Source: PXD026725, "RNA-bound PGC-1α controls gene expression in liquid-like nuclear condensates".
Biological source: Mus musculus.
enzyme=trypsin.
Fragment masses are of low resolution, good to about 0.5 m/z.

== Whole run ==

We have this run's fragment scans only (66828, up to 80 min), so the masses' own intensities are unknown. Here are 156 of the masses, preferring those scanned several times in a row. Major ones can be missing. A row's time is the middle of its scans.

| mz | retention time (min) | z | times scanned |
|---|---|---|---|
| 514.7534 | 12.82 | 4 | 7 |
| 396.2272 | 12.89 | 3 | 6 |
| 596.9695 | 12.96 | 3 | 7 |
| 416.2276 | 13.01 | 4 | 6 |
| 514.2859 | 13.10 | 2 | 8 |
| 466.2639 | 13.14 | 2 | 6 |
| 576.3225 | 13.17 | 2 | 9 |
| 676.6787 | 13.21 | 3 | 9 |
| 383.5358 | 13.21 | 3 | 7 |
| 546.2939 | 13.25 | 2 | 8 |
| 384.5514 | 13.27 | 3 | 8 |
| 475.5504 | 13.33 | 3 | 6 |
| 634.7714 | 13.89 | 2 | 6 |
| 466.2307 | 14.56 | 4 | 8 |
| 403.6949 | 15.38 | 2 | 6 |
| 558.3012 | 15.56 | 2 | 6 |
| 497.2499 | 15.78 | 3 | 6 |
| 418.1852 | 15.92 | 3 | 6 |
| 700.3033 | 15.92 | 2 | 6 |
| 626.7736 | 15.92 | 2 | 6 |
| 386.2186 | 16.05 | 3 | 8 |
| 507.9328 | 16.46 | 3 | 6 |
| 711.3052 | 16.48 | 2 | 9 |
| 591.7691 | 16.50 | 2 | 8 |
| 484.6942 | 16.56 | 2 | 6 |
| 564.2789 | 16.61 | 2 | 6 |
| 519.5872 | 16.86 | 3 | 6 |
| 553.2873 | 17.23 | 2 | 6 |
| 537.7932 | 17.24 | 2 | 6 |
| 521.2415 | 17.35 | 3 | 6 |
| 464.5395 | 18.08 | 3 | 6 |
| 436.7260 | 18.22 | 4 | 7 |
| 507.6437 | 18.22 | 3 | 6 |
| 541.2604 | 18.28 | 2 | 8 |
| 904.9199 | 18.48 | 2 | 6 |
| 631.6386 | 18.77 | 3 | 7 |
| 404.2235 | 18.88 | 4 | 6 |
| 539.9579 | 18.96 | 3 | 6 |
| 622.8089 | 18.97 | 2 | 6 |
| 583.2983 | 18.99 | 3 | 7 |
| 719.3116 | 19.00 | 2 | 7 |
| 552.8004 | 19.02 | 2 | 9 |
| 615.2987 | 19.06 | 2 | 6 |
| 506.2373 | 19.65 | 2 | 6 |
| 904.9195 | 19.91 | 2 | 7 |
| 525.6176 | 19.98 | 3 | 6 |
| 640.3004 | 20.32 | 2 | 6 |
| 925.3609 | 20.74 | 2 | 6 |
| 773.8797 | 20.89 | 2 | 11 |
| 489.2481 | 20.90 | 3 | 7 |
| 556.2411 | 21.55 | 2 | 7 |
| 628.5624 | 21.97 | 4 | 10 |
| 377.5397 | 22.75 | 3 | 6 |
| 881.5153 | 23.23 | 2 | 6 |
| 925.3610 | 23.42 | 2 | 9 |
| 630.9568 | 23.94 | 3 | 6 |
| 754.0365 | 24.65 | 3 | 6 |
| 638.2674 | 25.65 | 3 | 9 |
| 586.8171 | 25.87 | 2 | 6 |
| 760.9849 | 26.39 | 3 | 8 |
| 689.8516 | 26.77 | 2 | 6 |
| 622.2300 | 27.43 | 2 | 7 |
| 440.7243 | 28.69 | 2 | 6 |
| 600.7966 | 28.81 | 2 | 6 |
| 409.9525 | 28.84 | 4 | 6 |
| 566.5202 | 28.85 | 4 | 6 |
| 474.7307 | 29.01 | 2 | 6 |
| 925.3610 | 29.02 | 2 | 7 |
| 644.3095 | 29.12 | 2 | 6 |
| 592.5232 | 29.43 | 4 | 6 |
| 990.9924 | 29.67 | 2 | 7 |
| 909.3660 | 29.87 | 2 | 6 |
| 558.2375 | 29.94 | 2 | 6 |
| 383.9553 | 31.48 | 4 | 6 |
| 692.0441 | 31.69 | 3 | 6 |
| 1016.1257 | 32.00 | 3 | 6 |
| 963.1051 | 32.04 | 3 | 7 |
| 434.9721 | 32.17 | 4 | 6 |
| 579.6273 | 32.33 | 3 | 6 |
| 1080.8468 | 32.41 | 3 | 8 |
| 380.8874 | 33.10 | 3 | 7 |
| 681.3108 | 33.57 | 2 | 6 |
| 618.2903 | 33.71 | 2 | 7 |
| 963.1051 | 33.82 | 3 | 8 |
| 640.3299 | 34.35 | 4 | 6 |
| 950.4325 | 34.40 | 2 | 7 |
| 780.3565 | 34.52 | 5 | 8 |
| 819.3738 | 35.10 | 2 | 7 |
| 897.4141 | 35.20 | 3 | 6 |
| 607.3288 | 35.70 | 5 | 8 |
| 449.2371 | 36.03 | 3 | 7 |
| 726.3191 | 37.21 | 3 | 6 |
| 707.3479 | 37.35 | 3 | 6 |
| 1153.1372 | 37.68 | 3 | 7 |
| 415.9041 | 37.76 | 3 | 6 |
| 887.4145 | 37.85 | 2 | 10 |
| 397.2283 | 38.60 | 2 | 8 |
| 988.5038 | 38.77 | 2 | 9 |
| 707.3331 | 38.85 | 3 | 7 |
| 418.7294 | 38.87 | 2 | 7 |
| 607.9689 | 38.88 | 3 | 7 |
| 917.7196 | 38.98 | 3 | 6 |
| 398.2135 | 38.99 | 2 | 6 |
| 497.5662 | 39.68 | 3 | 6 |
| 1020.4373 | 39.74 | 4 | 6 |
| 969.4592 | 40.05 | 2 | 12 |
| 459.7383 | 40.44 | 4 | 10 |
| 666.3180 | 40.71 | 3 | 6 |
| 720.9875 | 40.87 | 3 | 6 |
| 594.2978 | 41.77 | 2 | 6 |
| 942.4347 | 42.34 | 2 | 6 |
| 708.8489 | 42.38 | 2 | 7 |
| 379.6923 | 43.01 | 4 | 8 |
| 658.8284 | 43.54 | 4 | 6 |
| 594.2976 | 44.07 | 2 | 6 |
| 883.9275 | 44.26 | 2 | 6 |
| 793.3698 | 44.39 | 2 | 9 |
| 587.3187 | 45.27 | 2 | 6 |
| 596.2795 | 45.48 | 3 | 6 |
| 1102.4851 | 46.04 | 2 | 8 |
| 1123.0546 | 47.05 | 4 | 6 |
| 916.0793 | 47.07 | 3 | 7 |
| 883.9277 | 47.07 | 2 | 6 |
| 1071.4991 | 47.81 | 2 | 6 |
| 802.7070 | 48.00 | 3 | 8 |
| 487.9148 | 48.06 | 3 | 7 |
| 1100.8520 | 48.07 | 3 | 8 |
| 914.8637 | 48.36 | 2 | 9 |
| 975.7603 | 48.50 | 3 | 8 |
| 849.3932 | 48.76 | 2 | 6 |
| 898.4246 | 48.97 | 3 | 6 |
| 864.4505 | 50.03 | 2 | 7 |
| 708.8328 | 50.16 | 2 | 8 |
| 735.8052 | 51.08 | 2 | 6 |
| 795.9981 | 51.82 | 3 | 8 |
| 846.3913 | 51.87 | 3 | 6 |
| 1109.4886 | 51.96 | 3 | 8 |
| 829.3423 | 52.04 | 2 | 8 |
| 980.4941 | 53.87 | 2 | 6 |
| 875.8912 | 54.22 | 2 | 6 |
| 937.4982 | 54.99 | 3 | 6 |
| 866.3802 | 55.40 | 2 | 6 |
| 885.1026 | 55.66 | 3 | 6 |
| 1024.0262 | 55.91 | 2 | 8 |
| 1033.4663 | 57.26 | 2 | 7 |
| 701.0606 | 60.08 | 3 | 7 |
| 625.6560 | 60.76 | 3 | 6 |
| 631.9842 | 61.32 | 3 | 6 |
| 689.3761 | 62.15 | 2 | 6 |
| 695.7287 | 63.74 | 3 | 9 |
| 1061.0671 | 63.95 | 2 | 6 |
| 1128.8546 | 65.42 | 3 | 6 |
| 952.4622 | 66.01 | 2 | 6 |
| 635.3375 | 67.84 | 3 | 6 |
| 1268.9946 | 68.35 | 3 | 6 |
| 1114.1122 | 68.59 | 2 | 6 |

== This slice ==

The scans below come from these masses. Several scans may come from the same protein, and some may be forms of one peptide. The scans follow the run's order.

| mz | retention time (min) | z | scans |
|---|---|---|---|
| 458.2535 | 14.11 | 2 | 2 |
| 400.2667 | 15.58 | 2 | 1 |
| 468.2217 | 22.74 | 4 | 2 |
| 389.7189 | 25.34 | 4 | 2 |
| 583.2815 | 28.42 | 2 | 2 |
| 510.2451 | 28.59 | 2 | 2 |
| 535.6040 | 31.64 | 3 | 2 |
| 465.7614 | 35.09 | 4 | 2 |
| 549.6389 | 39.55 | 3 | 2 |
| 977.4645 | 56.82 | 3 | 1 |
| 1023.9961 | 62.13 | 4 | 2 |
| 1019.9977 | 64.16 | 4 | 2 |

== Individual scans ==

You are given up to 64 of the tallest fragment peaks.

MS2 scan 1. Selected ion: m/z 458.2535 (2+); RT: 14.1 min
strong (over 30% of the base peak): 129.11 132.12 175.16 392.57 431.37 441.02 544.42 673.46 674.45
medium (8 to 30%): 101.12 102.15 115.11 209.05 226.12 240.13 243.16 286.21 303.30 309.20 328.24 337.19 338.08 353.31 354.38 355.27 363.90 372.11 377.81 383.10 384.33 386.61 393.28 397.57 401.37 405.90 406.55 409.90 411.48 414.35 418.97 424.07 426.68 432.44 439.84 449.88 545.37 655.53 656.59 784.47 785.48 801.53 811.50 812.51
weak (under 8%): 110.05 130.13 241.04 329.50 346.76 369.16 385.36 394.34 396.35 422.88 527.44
Annotated peaks: 175.16 = y1 | 303.30 = y2 | 431.37 = y3 | 544.42 = y4 | 673.46 = y5 | 801.53 = y6 | 401.37 = y6^2 | 243.16 = b2 | 372.11 = b3 | 286.21 = y2-NH3 | 527.44 = y4-NH3 | 784.47 = y6-NH3 | 226.12 = b2-NH3 | 355.27 = b3-NH3 | 545.37 = y4 M+1 | 674.45 = y5 M+1 | 785.48 = y6-NH3 M+1
Sequence: NQELQKR 0.99

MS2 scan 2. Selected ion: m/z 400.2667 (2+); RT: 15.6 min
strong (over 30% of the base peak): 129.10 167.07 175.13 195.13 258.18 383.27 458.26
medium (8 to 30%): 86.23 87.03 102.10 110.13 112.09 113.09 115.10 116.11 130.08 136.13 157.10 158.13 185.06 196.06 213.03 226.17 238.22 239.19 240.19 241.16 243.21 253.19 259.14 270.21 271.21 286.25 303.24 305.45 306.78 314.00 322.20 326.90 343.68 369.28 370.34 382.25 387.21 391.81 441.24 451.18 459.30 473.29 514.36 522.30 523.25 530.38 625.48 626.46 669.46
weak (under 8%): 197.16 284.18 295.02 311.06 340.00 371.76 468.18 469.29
Annotated peaks: 175.13 = y1 | 303.24 = y2 | 473.29 = y4 | 530.38 = y5 | 270.21 = b2 | 625.48 = b6 | 157.10 = y1-H2O | 158.13 = y1-NH3 | 253.19 = b2-NH3 | 129.10 = a1 | 469.29 = a5 | 86.23 = immonium L/I
Sequence: RLGLGKR 0.95

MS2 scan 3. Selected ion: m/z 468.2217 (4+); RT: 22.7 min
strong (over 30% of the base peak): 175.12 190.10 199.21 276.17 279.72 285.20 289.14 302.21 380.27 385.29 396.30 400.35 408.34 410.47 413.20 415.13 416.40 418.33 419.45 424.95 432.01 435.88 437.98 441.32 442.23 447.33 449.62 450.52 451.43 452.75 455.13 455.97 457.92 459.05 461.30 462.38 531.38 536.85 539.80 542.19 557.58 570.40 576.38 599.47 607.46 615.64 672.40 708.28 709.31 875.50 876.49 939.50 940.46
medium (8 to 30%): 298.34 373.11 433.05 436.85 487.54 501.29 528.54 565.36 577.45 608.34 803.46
Annotated peaks: 175.12 = y1 | 289.14 = y2 | 418.33 = y3 | 565.36 = y4 | 285.20 = b2 | 413.20 = b3 | 542.19 = b4 | 803.46 = b7 | 385.29 = a3
Sequence: RQQEGGFKPNYM[+15.9949]ENR 0.99

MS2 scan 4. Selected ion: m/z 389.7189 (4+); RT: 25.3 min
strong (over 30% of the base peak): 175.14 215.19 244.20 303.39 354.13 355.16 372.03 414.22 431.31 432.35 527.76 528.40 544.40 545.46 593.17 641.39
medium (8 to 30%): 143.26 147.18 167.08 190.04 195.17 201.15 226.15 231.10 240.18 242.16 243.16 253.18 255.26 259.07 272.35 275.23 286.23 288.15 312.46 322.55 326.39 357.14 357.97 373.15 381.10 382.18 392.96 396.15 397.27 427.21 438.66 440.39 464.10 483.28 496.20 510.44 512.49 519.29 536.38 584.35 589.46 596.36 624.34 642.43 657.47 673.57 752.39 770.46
Relative to scan 1, the neutral mass is about 640.35 Da heavier. The peaks in common include scan 1's y1, y2, y3, y4 and y5.
Annotated peaks: 175.14 = y1 | 303.39 = y2 | 431.31 = y3 | 544.40 = y4 | 673.57 = y5 | 536.38 = y8^2 | 593.17 = y9^2 | 657.47 = y10^2 | 243.16 = b2 | 641.39 = b5 | 286.23 = y2-NH3 | 624.34 = b5-NH3 | 215.19 = a2 | 432.35 = y3 M+1 | 642.43 = b5 M+1
Sequence: LEELRNQELQKR 0.99

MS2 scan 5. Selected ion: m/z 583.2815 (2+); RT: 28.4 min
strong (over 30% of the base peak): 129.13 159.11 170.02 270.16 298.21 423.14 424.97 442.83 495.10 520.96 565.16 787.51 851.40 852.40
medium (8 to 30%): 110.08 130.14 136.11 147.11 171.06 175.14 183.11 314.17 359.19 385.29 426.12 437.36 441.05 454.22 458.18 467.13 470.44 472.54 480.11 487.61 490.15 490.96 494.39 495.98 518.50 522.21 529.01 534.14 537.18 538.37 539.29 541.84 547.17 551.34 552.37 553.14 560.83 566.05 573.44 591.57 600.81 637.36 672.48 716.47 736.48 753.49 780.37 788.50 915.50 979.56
Annotated peaks: 147.11 = y1 | 423.14 = y3 | 780.37 = y6 | 851.40 = y7 | 979.56 = y8 | 129.13 = y1-H2O | 298.21 = b2-NH3 | 852.40 = y7 M+1
Sequence: WKALDEM[+15.9949]EK 0.99

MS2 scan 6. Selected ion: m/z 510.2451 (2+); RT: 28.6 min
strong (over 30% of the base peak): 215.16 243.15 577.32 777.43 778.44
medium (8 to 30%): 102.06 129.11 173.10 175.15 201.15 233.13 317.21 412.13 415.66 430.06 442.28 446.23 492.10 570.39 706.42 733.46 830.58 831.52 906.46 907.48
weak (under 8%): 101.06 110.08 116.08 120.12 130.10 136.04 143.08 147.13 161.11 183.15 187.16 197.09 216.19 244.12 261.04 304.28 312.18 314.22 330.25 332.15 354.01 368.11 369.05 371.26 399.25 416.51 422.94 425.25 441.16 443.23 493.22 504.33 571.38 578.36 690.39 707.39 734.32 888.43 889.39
Annotated peaks: 175.15 = y1 | 317.21 = y3 | 446.23 = y4 | 577.32 = y5 | 706.42 = y6 | 777.43 = y7 | 906.46 = y8 | 243.15 = b2 | 314.22 = b3 | 443.23 = b4 | 888.43 = y8-H2O | 425.25 = b4-H2O | 215.16 = a2 | 578.36 = y5 M+1 | 707.39 = y6 M+1 | 778.44 = y7 M+1 | 907.48 = y8 M+1
Sequence: LEAEMEAAR 0.99

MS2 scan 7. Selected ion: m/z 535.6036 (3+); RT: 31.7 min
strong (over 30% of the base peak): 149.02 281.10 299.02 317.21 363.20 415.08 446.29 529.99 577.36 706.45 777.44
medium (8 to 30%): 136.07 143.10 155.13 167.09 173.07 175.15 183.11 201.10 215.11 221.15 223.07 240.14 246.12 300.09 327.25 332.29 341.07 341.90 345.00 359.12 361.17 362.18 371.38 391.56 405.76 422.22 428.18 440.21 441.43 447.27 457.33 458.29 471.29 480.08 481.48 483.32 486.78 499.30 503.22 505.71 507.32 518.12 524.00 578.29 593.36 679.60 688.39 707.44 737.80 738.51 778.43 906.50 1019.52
Against scan 6, this peptide measures about 585.31 Da heavier. Recurring here: that scan's y1, y3, y4, y5, y6, y7 and y8.
Annotated peaks: 175.15 = y1 | 246.12 = y2 | 317.21 = y3 | 446.29 = y4 | 577.36 = y5 | 706.45 = y6 | 777.44 = y7 | 906.50 = y8 | 1019.52 = y9 | 738.51 = y13^2 | 201.10 = b2 | 415.08 = b7^2 | 688.39 = y6-H2O | 183.11 = b2-H2O | 405.76 = b7-H2O^2 | 173.07 = a2 | 529.99 = parent-H2O^3 | 447.27 = y4 M+1 | 578.29 = y5 M+1 | 707.44 = y6 M+1 | 778.43 = y7 M+1
Sequence: EAKEKLEAEMEAAR 0.99

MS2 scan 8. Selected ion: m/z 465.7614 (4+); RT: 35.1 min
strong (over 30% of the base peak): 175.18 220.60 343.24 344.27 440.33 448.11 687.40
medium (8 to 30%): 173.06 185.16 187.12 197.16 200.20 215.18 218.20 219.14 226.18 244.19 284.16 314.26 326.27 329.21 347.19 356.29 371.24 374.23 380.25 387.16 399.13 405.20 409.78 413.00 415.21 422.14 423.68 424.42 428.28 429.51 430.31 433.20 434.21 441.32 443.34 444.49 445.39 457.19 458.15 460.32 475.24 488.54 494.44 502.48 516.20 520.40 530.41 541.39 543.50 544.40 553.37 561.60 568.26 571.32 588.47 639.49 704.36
Annotated peaks: 175.18 = y1 | 343.24 = y3 | 440.33 = y4 | 220.60 = y4^2 | 568.26 = y5 | 639.49 = y6 | 543.50 = y10^2 | 443.34 = b5 | 571.32 = b6 | 502.48 = b10^2 | 553.37 = b6-H2O | 441.32 = y4 M+1
Sequence: GRATGKGFVEFAAKPPAR 0.99

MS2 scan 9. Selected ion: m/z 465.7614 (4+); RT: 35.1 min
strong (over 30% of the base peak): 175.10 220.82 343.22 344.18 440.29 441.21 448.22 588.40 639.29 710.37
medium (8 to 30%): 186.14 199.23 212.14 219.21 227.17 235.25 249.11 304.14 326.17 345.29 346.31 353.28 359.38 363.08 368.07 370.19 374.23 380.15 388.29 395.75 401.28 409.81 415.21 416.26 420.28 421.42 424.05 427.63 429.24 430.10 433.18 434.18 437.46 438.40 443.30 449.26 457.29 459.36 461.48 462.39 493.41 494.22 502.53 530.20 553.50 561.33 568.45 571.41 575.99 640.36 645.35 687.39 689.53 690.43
The same precursor as scan 8 and at about the same time. Shared peaks include scan 8's b6, b10^2, y1, y3, y4, y4^2, y5 and y6.
Annotated peaks: 175.10 = y1 | 343.22 = y3 | 440.29 = y4 | 220.82 = y4^2 | 568.45 = y5 | 639.29 = y6 | 710.37 = y7 | 645.35 = y12^2 | 443.30 = b5 | 571.41 = b6 | 502.53 = b10^2 | 575.99 = b11^2 | 186.14 = a2 | 461.48 = parent-H2O^4 | 640.36 = y6 M+1
Sequence: GRATGKGFVEFAAKPPAR 0.99

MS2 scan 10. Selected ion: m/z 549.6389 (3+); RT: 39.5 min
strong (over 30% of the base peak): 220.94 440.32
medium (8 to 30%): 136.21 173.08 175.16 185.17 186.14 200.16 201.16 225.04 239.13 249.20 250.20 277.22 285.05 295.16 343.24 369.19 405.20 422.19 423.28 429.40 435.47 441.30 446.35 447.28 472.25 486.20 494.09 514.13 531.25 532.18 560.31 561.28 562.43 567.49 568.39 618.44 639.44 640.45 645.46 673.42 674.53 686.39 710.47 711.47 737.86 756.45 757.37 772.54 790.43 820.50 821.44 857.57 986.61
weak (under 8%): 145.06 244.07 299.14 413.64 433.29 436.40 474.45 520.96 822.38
Compared with scan 8, this peptide measures about 213.12 Da lighter. The peaks in common include that scan's y1, y3, y4, y4^2, y5 and y6.
Annotated peaks: 175.16 = y1 | 343.24 = y3 | 440.32 = y4 | 220.94 = y4^2 | 568.39 = y5 | 639.44 = y6 | 710.47 = y7 | 857.57 = y8 | 429.40 = y8^2 | 986.61 = y9 | 494.09 = y9^2 | 645.46 = y12^2 | 737.86 = y14^2 | 173.08 = b2 | 562.43 = b6 | 790.43 = b8 | 423.28 = y4-NH3 | 145.06 = a2 | 441.30 = y4 M+1 | 640.45 = y6 M+1 | 711.47 = y7 M+1
Sequence: ATGKGFVEFAAKPPAR 0.99

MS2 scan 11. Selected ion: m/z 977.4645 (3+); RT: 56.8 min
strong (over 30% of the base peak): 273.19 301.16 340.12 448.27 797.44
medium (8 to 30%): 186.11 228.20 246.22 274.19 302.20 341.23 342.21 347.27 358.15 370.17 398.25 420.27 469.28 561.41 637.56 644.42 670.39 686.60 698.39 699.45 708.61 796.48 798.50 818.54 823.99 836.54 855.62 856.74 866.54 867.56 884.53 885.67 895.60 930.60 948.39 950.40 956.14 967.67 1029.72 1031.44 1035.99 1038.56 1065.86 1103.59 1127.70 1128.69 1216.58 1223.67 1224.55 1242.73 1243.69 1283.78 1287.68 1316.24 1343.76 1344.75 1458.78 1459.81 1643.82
Annotated peaks: 246.22 = y2 | 347.27 = y3 | 448.27 = y4 | 561.41 = y5 | 708.61 = y6 | 855.62 = y7 | 1127.70 = y10 | 1242.73 = y11 | 1343.76 = y12 | 1458.78 = y13 | 1643.82 = y15 | 950.40 = y18^2 | 301.16 = b2 | 358.15 = b3 | 698.39 = b6 | 797.44 = b7 | 884.53 = b8 | 1031.44 = b9 | 1216.58 = b11 | 644.42 = b12^2 | 1344.75 = b13 | 1038.56 = b20^2 | 340.12 = b3-H2O | 866.54 = b8-H2O | 1029.72 = b20-H2O^2 | 1283.78 = b24-H2O^2 | 273.19 = a2 | 670.39 = a6 | 228.20 = y2-H2O or b4^2 | 699.45 = b6 M+1 | 798.50 = b7 M+1 | 856.74 = y7 M+1 | 867.56 = b8-H2O M+1 | 885.67 = b8 M+1 | 1128.69 = y10 M+1 | 1243.69 = y11 M+1 | 1459.81 = y13 M+1
Sequence: HYGPGWVSM[+15.9949]ANAGKDTN[+0.9840]GSQFFITTVK 0.90

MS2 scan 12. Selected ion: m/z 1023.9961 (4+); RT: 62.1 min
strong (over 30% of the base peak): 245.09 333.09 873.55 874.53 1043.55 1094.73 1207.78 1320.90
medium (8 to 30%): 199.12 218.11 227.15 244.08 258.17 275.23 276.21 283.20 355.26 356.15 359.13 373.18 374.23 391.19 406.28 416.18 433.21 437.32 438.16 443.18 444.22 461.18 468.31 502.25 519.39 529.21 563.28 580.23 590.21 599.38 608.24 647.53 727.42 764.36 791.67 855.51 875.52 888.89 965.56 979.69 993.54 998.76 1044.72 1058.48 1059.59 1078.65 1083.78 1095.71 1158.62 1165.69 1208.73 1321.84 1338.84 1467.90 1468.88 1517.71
Annotated peaks: 275.23 = y2 | 406.28 = y3 | 519.39 = y4 | 647.53 = y5 | 873.55 = y7 | 437.32 = y7^2 | 1043.55 = y9 | 1158.62 = y10 | 1517.71 = y13 | 1083.78 = y18^2 | 218.11 = b2 | 333.09 = b3 | 461.18 = b5 | 608.24 = b6 | 258.17 = y2-NH3 | 855.51 = y7-H2O | 443.18 = b5-H2O | 590.21 = b6-H2O | 433.21 = a5 | 874.53 = y7 M+1 | 1044.72 = y9 M+1
Sequence: C[+57.0215]GDGAFLLTTTPRPVIVEPM[+15.9949]EQFDDEDGLPEKLMQK 0.90

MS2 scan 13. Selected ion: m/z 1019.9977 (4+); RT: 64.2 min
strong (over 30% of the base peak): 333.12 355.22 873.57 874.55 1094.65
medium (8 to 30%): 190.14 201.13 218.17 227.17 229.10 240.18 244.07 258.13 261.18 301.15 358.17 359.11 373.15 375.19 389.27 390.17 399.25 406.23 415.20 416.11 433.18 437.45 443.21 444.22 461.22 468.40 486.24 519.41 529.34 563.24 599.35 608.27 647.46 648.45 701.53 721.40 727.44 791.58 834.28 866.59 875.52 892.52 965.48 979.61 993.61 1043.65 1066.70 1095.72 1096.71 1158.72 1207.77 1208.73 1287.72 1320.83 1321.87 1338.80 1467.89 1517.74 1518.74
Against scan 12, this peptide measures about 15.99 Da lighter. The peaks in common include that scan's y3, y4, y5, y7, y7^2, y9, y10 and y13.
Annotated peaks: 406.23 = y3 | 519.41 = y4 | 647.46 = y5 | 873.57 = y7 | 437.45 = y7^2 | 1043.65 = y9 | 1158.72 = y10 | 1287.72 = y11 | 1517.74 = y13 | 218.17 = b2 | 333.12 = b3 | 390.17 = b4 | 461.22 = b5 | 608.27 = b6 | 721.40 = b7 | 1066.70 = y18-H2O^2 | 443.21 = b5-H2O | 190.14 = a2 | 433.18 = a5 | 874.55 = y7 M+1 | 1518.74 = y13 M+1
Sequence: C[+57.0215]GDGAFLLTTTPRPVIVEPMEQFDDEDGLPEKLMQK 0.90

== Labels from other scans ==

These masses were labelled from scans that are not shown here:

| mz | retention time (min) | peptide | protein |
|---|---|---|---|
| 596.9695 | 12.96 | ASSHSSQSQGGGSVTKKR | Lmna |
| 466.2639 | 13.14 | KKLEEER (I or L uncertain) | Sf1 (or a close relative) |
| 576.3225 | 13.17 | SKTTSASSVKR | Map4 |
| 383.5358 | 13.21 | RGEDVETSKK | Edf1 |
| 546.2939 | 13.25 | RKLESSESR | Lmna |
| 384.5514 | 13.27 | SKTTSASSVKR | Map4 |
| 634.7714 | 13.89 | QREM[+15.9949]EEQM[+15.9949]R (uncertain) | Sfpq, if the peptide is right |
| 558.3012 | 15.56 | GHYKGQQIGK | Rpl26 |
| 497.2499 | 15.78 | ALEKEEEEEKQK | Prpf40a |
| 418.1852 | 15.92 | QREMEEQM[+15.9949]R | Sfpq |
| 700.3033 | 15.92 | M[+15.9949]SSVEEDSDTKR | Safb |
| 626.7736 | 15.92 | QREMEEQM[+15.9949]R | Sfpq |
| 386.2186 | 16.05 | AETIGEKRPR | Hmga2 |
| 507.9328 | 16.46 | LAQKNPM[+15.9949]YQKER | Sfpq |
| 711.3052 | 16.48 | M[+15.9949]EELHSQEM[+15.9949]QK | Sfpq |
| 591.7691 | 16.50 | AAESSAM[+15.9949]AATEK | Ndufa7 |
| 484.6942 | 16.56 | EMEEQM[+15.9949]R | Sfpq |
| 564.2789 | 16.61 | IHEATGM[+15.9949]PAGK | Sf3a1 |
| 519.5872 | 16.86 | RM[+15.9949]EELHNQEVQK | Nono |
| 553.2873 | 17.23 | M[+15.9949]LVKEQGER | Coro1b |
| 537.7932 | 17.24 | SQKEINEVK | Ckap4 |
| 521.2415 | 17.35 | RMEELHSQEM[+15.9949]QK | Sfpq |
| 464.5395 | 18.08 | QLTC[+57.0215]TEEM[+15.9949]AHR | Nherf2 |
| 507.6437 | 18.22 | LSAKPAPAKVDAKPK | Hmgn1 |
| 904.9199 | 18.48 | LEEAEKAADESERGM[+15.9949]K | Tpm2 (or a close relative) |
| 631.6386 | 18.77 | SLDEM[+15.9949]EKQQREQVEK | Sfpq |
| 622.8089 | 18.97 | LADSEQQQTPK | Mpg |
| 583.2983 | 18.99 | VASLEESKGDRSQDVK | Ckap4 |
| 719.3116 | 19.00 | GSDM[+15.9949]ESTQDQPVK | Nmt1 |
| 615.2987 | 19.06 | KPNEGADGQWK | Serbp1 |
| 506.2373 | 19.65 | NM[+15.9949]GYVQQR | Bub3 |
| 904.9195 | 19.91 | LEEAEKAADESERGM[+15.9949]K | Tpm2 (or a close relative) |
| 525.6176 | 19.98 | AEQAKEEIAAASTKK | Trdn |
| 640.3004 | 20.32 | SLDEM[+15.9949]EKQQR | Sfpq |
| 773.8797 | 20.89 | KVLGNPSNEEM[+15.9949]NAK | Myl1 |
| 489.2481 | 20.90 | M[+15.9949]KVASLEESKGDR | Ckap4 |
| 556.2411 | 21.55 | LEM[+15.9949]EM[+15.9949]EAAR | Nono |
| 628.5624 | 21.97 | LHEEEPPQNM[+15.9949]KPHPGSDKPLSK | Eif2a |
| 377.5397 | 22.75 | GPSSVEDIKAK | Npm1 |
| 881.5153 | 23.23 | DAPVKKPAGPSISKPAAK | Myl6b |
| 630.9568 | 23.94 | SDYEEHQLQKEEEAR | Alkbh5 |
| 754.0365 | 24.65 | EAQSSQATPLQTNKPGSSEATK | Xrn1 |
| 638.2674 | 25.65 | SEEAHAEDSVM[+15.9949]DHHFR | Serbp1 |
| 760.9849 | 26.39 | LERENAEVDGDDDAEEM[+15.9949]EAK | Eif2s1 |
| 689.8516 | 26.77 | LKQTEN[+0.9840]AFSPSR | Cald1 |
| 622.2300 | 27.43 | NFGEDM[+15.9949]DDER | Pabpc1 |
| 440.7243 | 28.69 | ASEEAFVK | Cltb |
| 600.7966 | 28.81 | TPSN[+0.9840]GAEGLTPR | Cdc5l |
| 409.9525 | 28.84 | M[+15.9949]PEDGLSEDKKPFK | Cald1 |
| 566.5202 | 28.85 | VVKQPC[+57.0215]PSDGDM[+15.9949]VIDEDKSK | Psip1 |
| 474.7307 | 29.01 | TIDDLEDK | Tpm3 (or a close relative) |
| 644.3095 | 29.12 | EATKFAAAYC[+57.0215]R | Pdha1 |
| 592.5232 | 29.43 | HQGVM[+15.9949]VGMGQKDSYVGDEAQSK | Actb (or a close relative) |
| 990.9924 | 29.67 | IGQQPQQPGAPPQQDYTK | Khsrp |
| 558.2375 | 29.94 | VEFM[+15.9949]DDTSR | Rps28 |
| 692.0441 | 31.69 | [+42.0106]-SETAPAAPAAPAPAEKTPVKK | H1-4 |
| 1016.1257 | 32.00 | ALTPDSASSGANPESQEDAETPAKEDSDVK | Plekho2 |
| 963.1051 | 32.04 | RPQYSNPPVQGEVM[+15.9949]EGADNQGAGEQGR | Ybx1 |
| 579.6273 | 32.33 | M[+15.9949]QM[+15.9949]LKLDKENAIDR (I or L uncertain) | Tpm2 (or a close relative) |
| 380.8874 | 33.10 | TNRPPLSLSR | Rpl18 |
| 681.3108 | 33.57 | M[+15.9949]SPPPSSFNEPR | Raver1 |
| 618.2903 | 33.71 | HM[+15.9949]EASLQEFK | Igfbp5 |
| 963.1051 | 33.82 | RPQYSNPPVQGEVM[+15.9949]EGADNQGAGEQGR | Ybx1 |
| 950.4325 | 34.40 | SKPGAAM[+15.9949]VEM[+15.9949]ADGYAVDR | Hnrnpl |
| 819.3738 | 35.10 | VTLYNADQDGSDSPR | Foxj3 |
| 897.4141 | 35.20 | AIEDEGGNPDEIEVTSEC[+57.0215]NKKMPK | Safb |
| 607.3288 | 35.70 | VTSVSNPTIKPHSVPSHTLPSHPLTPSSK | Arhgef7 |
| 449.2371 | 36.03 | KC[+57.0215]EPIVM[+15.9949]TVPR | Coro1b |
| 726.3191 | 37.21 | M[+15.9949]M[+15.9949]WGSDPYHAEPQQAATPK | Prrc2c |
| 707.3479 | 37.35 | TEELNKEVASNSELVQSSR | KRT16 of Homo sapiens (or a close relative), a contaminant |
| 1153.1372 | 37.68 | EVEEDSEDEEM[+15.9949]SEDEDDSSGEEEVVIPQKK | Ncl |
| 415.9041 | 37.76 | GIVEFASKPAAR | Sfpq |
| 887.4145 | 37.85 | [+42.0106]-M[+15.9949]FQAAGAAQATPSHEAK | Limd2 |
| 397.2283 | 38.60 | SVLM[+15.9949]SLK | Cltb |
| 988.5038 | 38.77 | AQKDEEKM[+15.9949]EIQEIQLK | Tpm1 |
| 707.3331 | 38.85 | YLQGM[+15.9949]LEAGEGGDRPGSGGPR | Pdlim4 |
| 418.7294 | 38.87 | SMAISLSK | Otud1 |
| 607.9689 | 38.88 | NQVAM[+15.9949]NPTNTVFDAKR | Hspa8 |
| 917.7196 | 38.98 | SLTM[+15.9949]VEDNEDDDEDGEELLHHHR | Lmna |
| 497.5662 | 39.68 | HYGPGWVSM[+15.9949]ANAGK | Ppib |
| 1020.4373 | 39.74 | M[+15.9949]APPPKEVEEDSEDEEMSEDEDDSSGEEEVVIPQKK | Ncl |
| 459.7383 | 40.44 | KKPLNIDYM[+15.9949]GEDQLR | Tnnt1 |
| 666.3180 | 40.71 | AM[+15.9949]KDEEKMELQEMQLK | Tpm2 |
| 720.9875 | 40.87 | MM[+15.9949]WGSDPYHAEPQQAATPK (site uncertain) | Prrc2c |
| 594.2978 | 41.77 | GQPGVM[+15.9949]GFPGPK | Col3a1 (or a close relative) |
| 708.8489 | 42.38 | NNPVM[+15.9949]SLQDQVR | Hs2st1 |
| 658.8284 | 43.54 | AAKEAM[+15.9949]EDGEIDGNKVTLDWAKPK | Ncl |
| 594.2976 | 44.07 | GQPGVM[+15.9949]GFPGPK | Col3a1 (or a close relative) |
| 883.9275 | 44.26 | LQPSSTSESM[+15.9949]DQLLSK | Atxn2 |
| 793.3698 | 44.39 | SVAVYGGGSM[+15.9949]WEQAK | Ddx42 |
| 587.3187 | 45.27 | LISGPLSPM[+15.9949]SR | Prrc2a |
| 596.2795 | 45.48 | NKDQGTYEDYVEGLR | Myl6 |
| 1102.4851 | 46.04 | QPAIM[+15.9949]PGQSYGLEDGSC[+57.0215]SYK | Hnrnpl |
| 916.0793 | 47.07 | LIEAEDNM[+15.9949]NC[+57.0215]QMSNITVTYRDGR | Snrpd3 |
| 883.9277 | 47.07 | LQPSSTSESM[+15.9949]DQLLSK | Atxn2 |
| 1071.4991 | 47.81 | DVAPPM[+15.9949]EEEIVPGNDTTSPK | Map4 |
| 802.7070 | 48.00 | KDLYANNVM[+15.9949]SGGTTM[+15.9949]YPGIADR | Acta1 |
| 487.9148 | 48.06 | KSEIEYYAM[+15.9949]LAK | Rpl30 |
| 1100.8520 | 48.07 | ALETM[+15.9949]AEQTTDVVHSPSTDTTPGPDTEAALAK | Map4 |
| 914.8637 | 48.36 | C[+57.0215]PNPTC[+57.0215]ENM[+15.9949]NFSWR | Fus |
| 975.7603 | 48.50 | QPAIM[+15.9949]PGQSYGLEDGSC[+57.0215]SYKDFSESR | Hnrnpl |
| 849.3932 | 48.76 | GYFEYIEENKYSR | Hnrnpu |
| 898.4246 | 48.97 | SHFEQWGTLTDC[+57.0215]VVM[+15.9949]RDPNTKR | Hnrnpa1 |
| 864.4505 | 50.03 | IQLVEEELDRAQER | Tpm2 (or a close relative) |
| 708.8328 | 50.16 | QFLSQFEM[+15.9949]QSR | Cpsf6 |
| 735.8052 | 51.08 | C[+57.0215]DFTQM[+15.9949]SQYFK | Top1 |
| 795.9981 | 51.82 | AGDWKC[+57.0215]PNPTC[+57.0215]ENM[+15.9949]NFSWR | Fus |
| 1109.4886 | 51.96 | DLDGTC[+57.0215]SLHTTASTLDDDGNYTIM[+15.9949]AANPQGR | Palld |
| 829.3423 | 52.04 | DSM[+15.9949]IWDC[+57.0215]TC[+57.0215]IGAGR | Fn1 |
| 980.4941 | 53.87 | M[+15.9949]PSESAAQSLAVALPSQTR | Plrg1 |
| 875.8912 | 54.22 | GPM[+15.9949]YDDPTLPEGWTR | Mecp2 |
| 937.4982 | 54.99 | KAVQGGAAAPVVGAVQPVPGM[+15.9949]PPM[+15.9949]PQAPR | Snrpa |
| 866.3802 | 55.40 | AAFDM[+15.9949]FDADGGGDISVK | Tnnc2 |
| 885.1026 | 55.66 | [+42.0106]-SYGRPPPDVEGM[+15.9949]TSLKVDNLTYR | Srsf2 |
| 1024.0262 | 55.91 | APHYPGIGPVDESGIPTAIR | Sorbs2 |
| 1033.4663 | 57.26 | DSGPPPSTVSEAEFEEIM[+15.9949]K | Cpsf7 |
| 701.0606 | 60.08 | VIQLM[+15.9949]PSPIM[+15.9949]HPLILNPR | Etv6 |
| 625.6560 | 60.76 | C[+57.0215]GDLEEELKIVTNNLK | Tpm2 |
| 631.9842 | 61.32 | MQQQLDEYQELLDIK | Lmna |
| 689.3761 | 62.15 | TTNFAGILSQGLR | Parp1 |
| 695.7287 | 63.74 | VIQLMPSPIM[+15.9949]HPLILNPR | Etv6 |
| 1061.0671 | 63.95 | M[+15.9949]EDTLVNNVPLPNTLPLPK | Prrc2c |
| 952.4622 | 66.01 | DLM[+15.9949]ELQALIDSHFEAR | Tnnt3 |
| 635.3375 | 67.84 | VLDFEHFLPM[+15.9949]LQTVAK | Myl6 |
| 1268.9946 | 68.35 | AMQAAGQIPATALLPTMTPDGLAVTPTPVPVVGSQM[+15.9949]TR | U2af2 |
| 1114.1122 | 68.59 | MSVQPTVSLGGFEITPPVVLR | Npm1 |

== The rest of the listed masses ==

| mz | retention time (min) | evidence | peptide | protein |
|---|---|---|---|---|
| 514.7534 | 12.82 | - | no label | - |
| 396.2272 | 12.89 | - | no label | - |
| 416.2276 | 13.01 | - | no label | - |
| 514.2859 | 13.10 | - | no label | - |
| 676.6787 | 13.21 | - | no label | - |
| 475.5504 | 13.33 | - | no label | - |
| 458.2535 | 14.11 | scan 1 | NQELQKR | Pspc1 (or a close relative) |
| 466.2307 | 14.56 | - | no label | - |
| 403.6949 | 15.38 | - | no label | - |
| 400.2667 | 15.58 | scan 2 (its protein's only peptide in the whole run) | RLGLGKR | Nrip2 (rests on one peptide) |
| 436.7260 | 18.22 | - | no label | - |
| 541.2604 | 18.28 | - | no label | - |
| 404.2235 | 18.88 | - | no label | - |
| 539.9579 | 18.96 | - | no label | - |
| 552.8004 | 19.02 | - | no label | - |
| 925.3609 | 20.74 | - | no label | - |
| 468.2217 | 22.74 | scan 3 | RQQEGGFKPNYM[+15.9949]ENR | Pspc1 |
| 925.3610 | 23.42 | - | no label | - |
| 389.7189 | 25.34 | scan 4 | LEELRNQELQKR | Pspc1 |
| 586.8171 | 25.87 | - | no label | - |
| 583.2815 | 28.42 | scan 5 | WKALDEM[+15.9949]EK | Pspc1 |
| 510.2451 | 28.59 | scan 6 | LEAEMEAAR | Pspc1 |
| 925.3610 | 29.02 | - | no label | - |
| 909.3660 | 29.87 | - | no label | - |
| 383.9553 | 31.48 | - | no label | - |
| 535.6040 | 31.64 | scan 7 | EAKEKLEAEMEAAR | Pspc1 |
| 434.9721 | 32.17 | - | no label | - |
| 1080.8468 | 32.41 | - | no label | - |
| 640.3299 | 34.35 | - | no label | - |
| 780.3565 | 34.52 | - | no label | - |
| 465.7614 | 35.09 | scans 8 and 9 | GRATGKGFVEFAAKPPAR | Pspc1 |
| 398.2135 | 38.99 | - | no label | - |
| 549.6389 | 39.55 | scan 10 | ATGKGFVEFAAKPPAR | Pspc1 |
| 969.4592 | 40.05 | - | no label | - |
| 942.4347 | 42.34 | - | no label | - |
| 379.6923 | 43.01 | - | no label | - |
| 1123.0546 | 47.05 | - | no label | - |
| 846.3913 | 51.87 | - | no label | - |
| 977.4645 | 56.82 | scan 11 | HYGPGWVSM[+15.9949]ANAGKDTN[+0.9840]GSQFFITTVK | Ppib |
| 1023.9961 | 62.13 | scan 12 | C[+57.0215]GDGAFLLTTTPRPVIVEPM[+15.9949]EQFDDEDGLPEKLMQK | Pspc1 |
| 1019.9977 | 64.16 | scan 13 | C[+57.0215]GDGAFLLTTTPRPVIVEPMEQFDDEDGLPEKLMQK | Pspc1 |
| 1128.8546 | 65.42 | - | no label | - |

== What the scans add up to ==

- Scans 1, 3, 4, 5, 6, 7, 8, 9, 10, 12 and 13: 9 peptides of Paraspeckle component 1 (Pspc1, Q8R326). These scans cover residues 192-209, 215-250, 278-286, 298-311, 333-344 and 373-387 of its 523 residues. 1 of the peptides could also come from a close relative.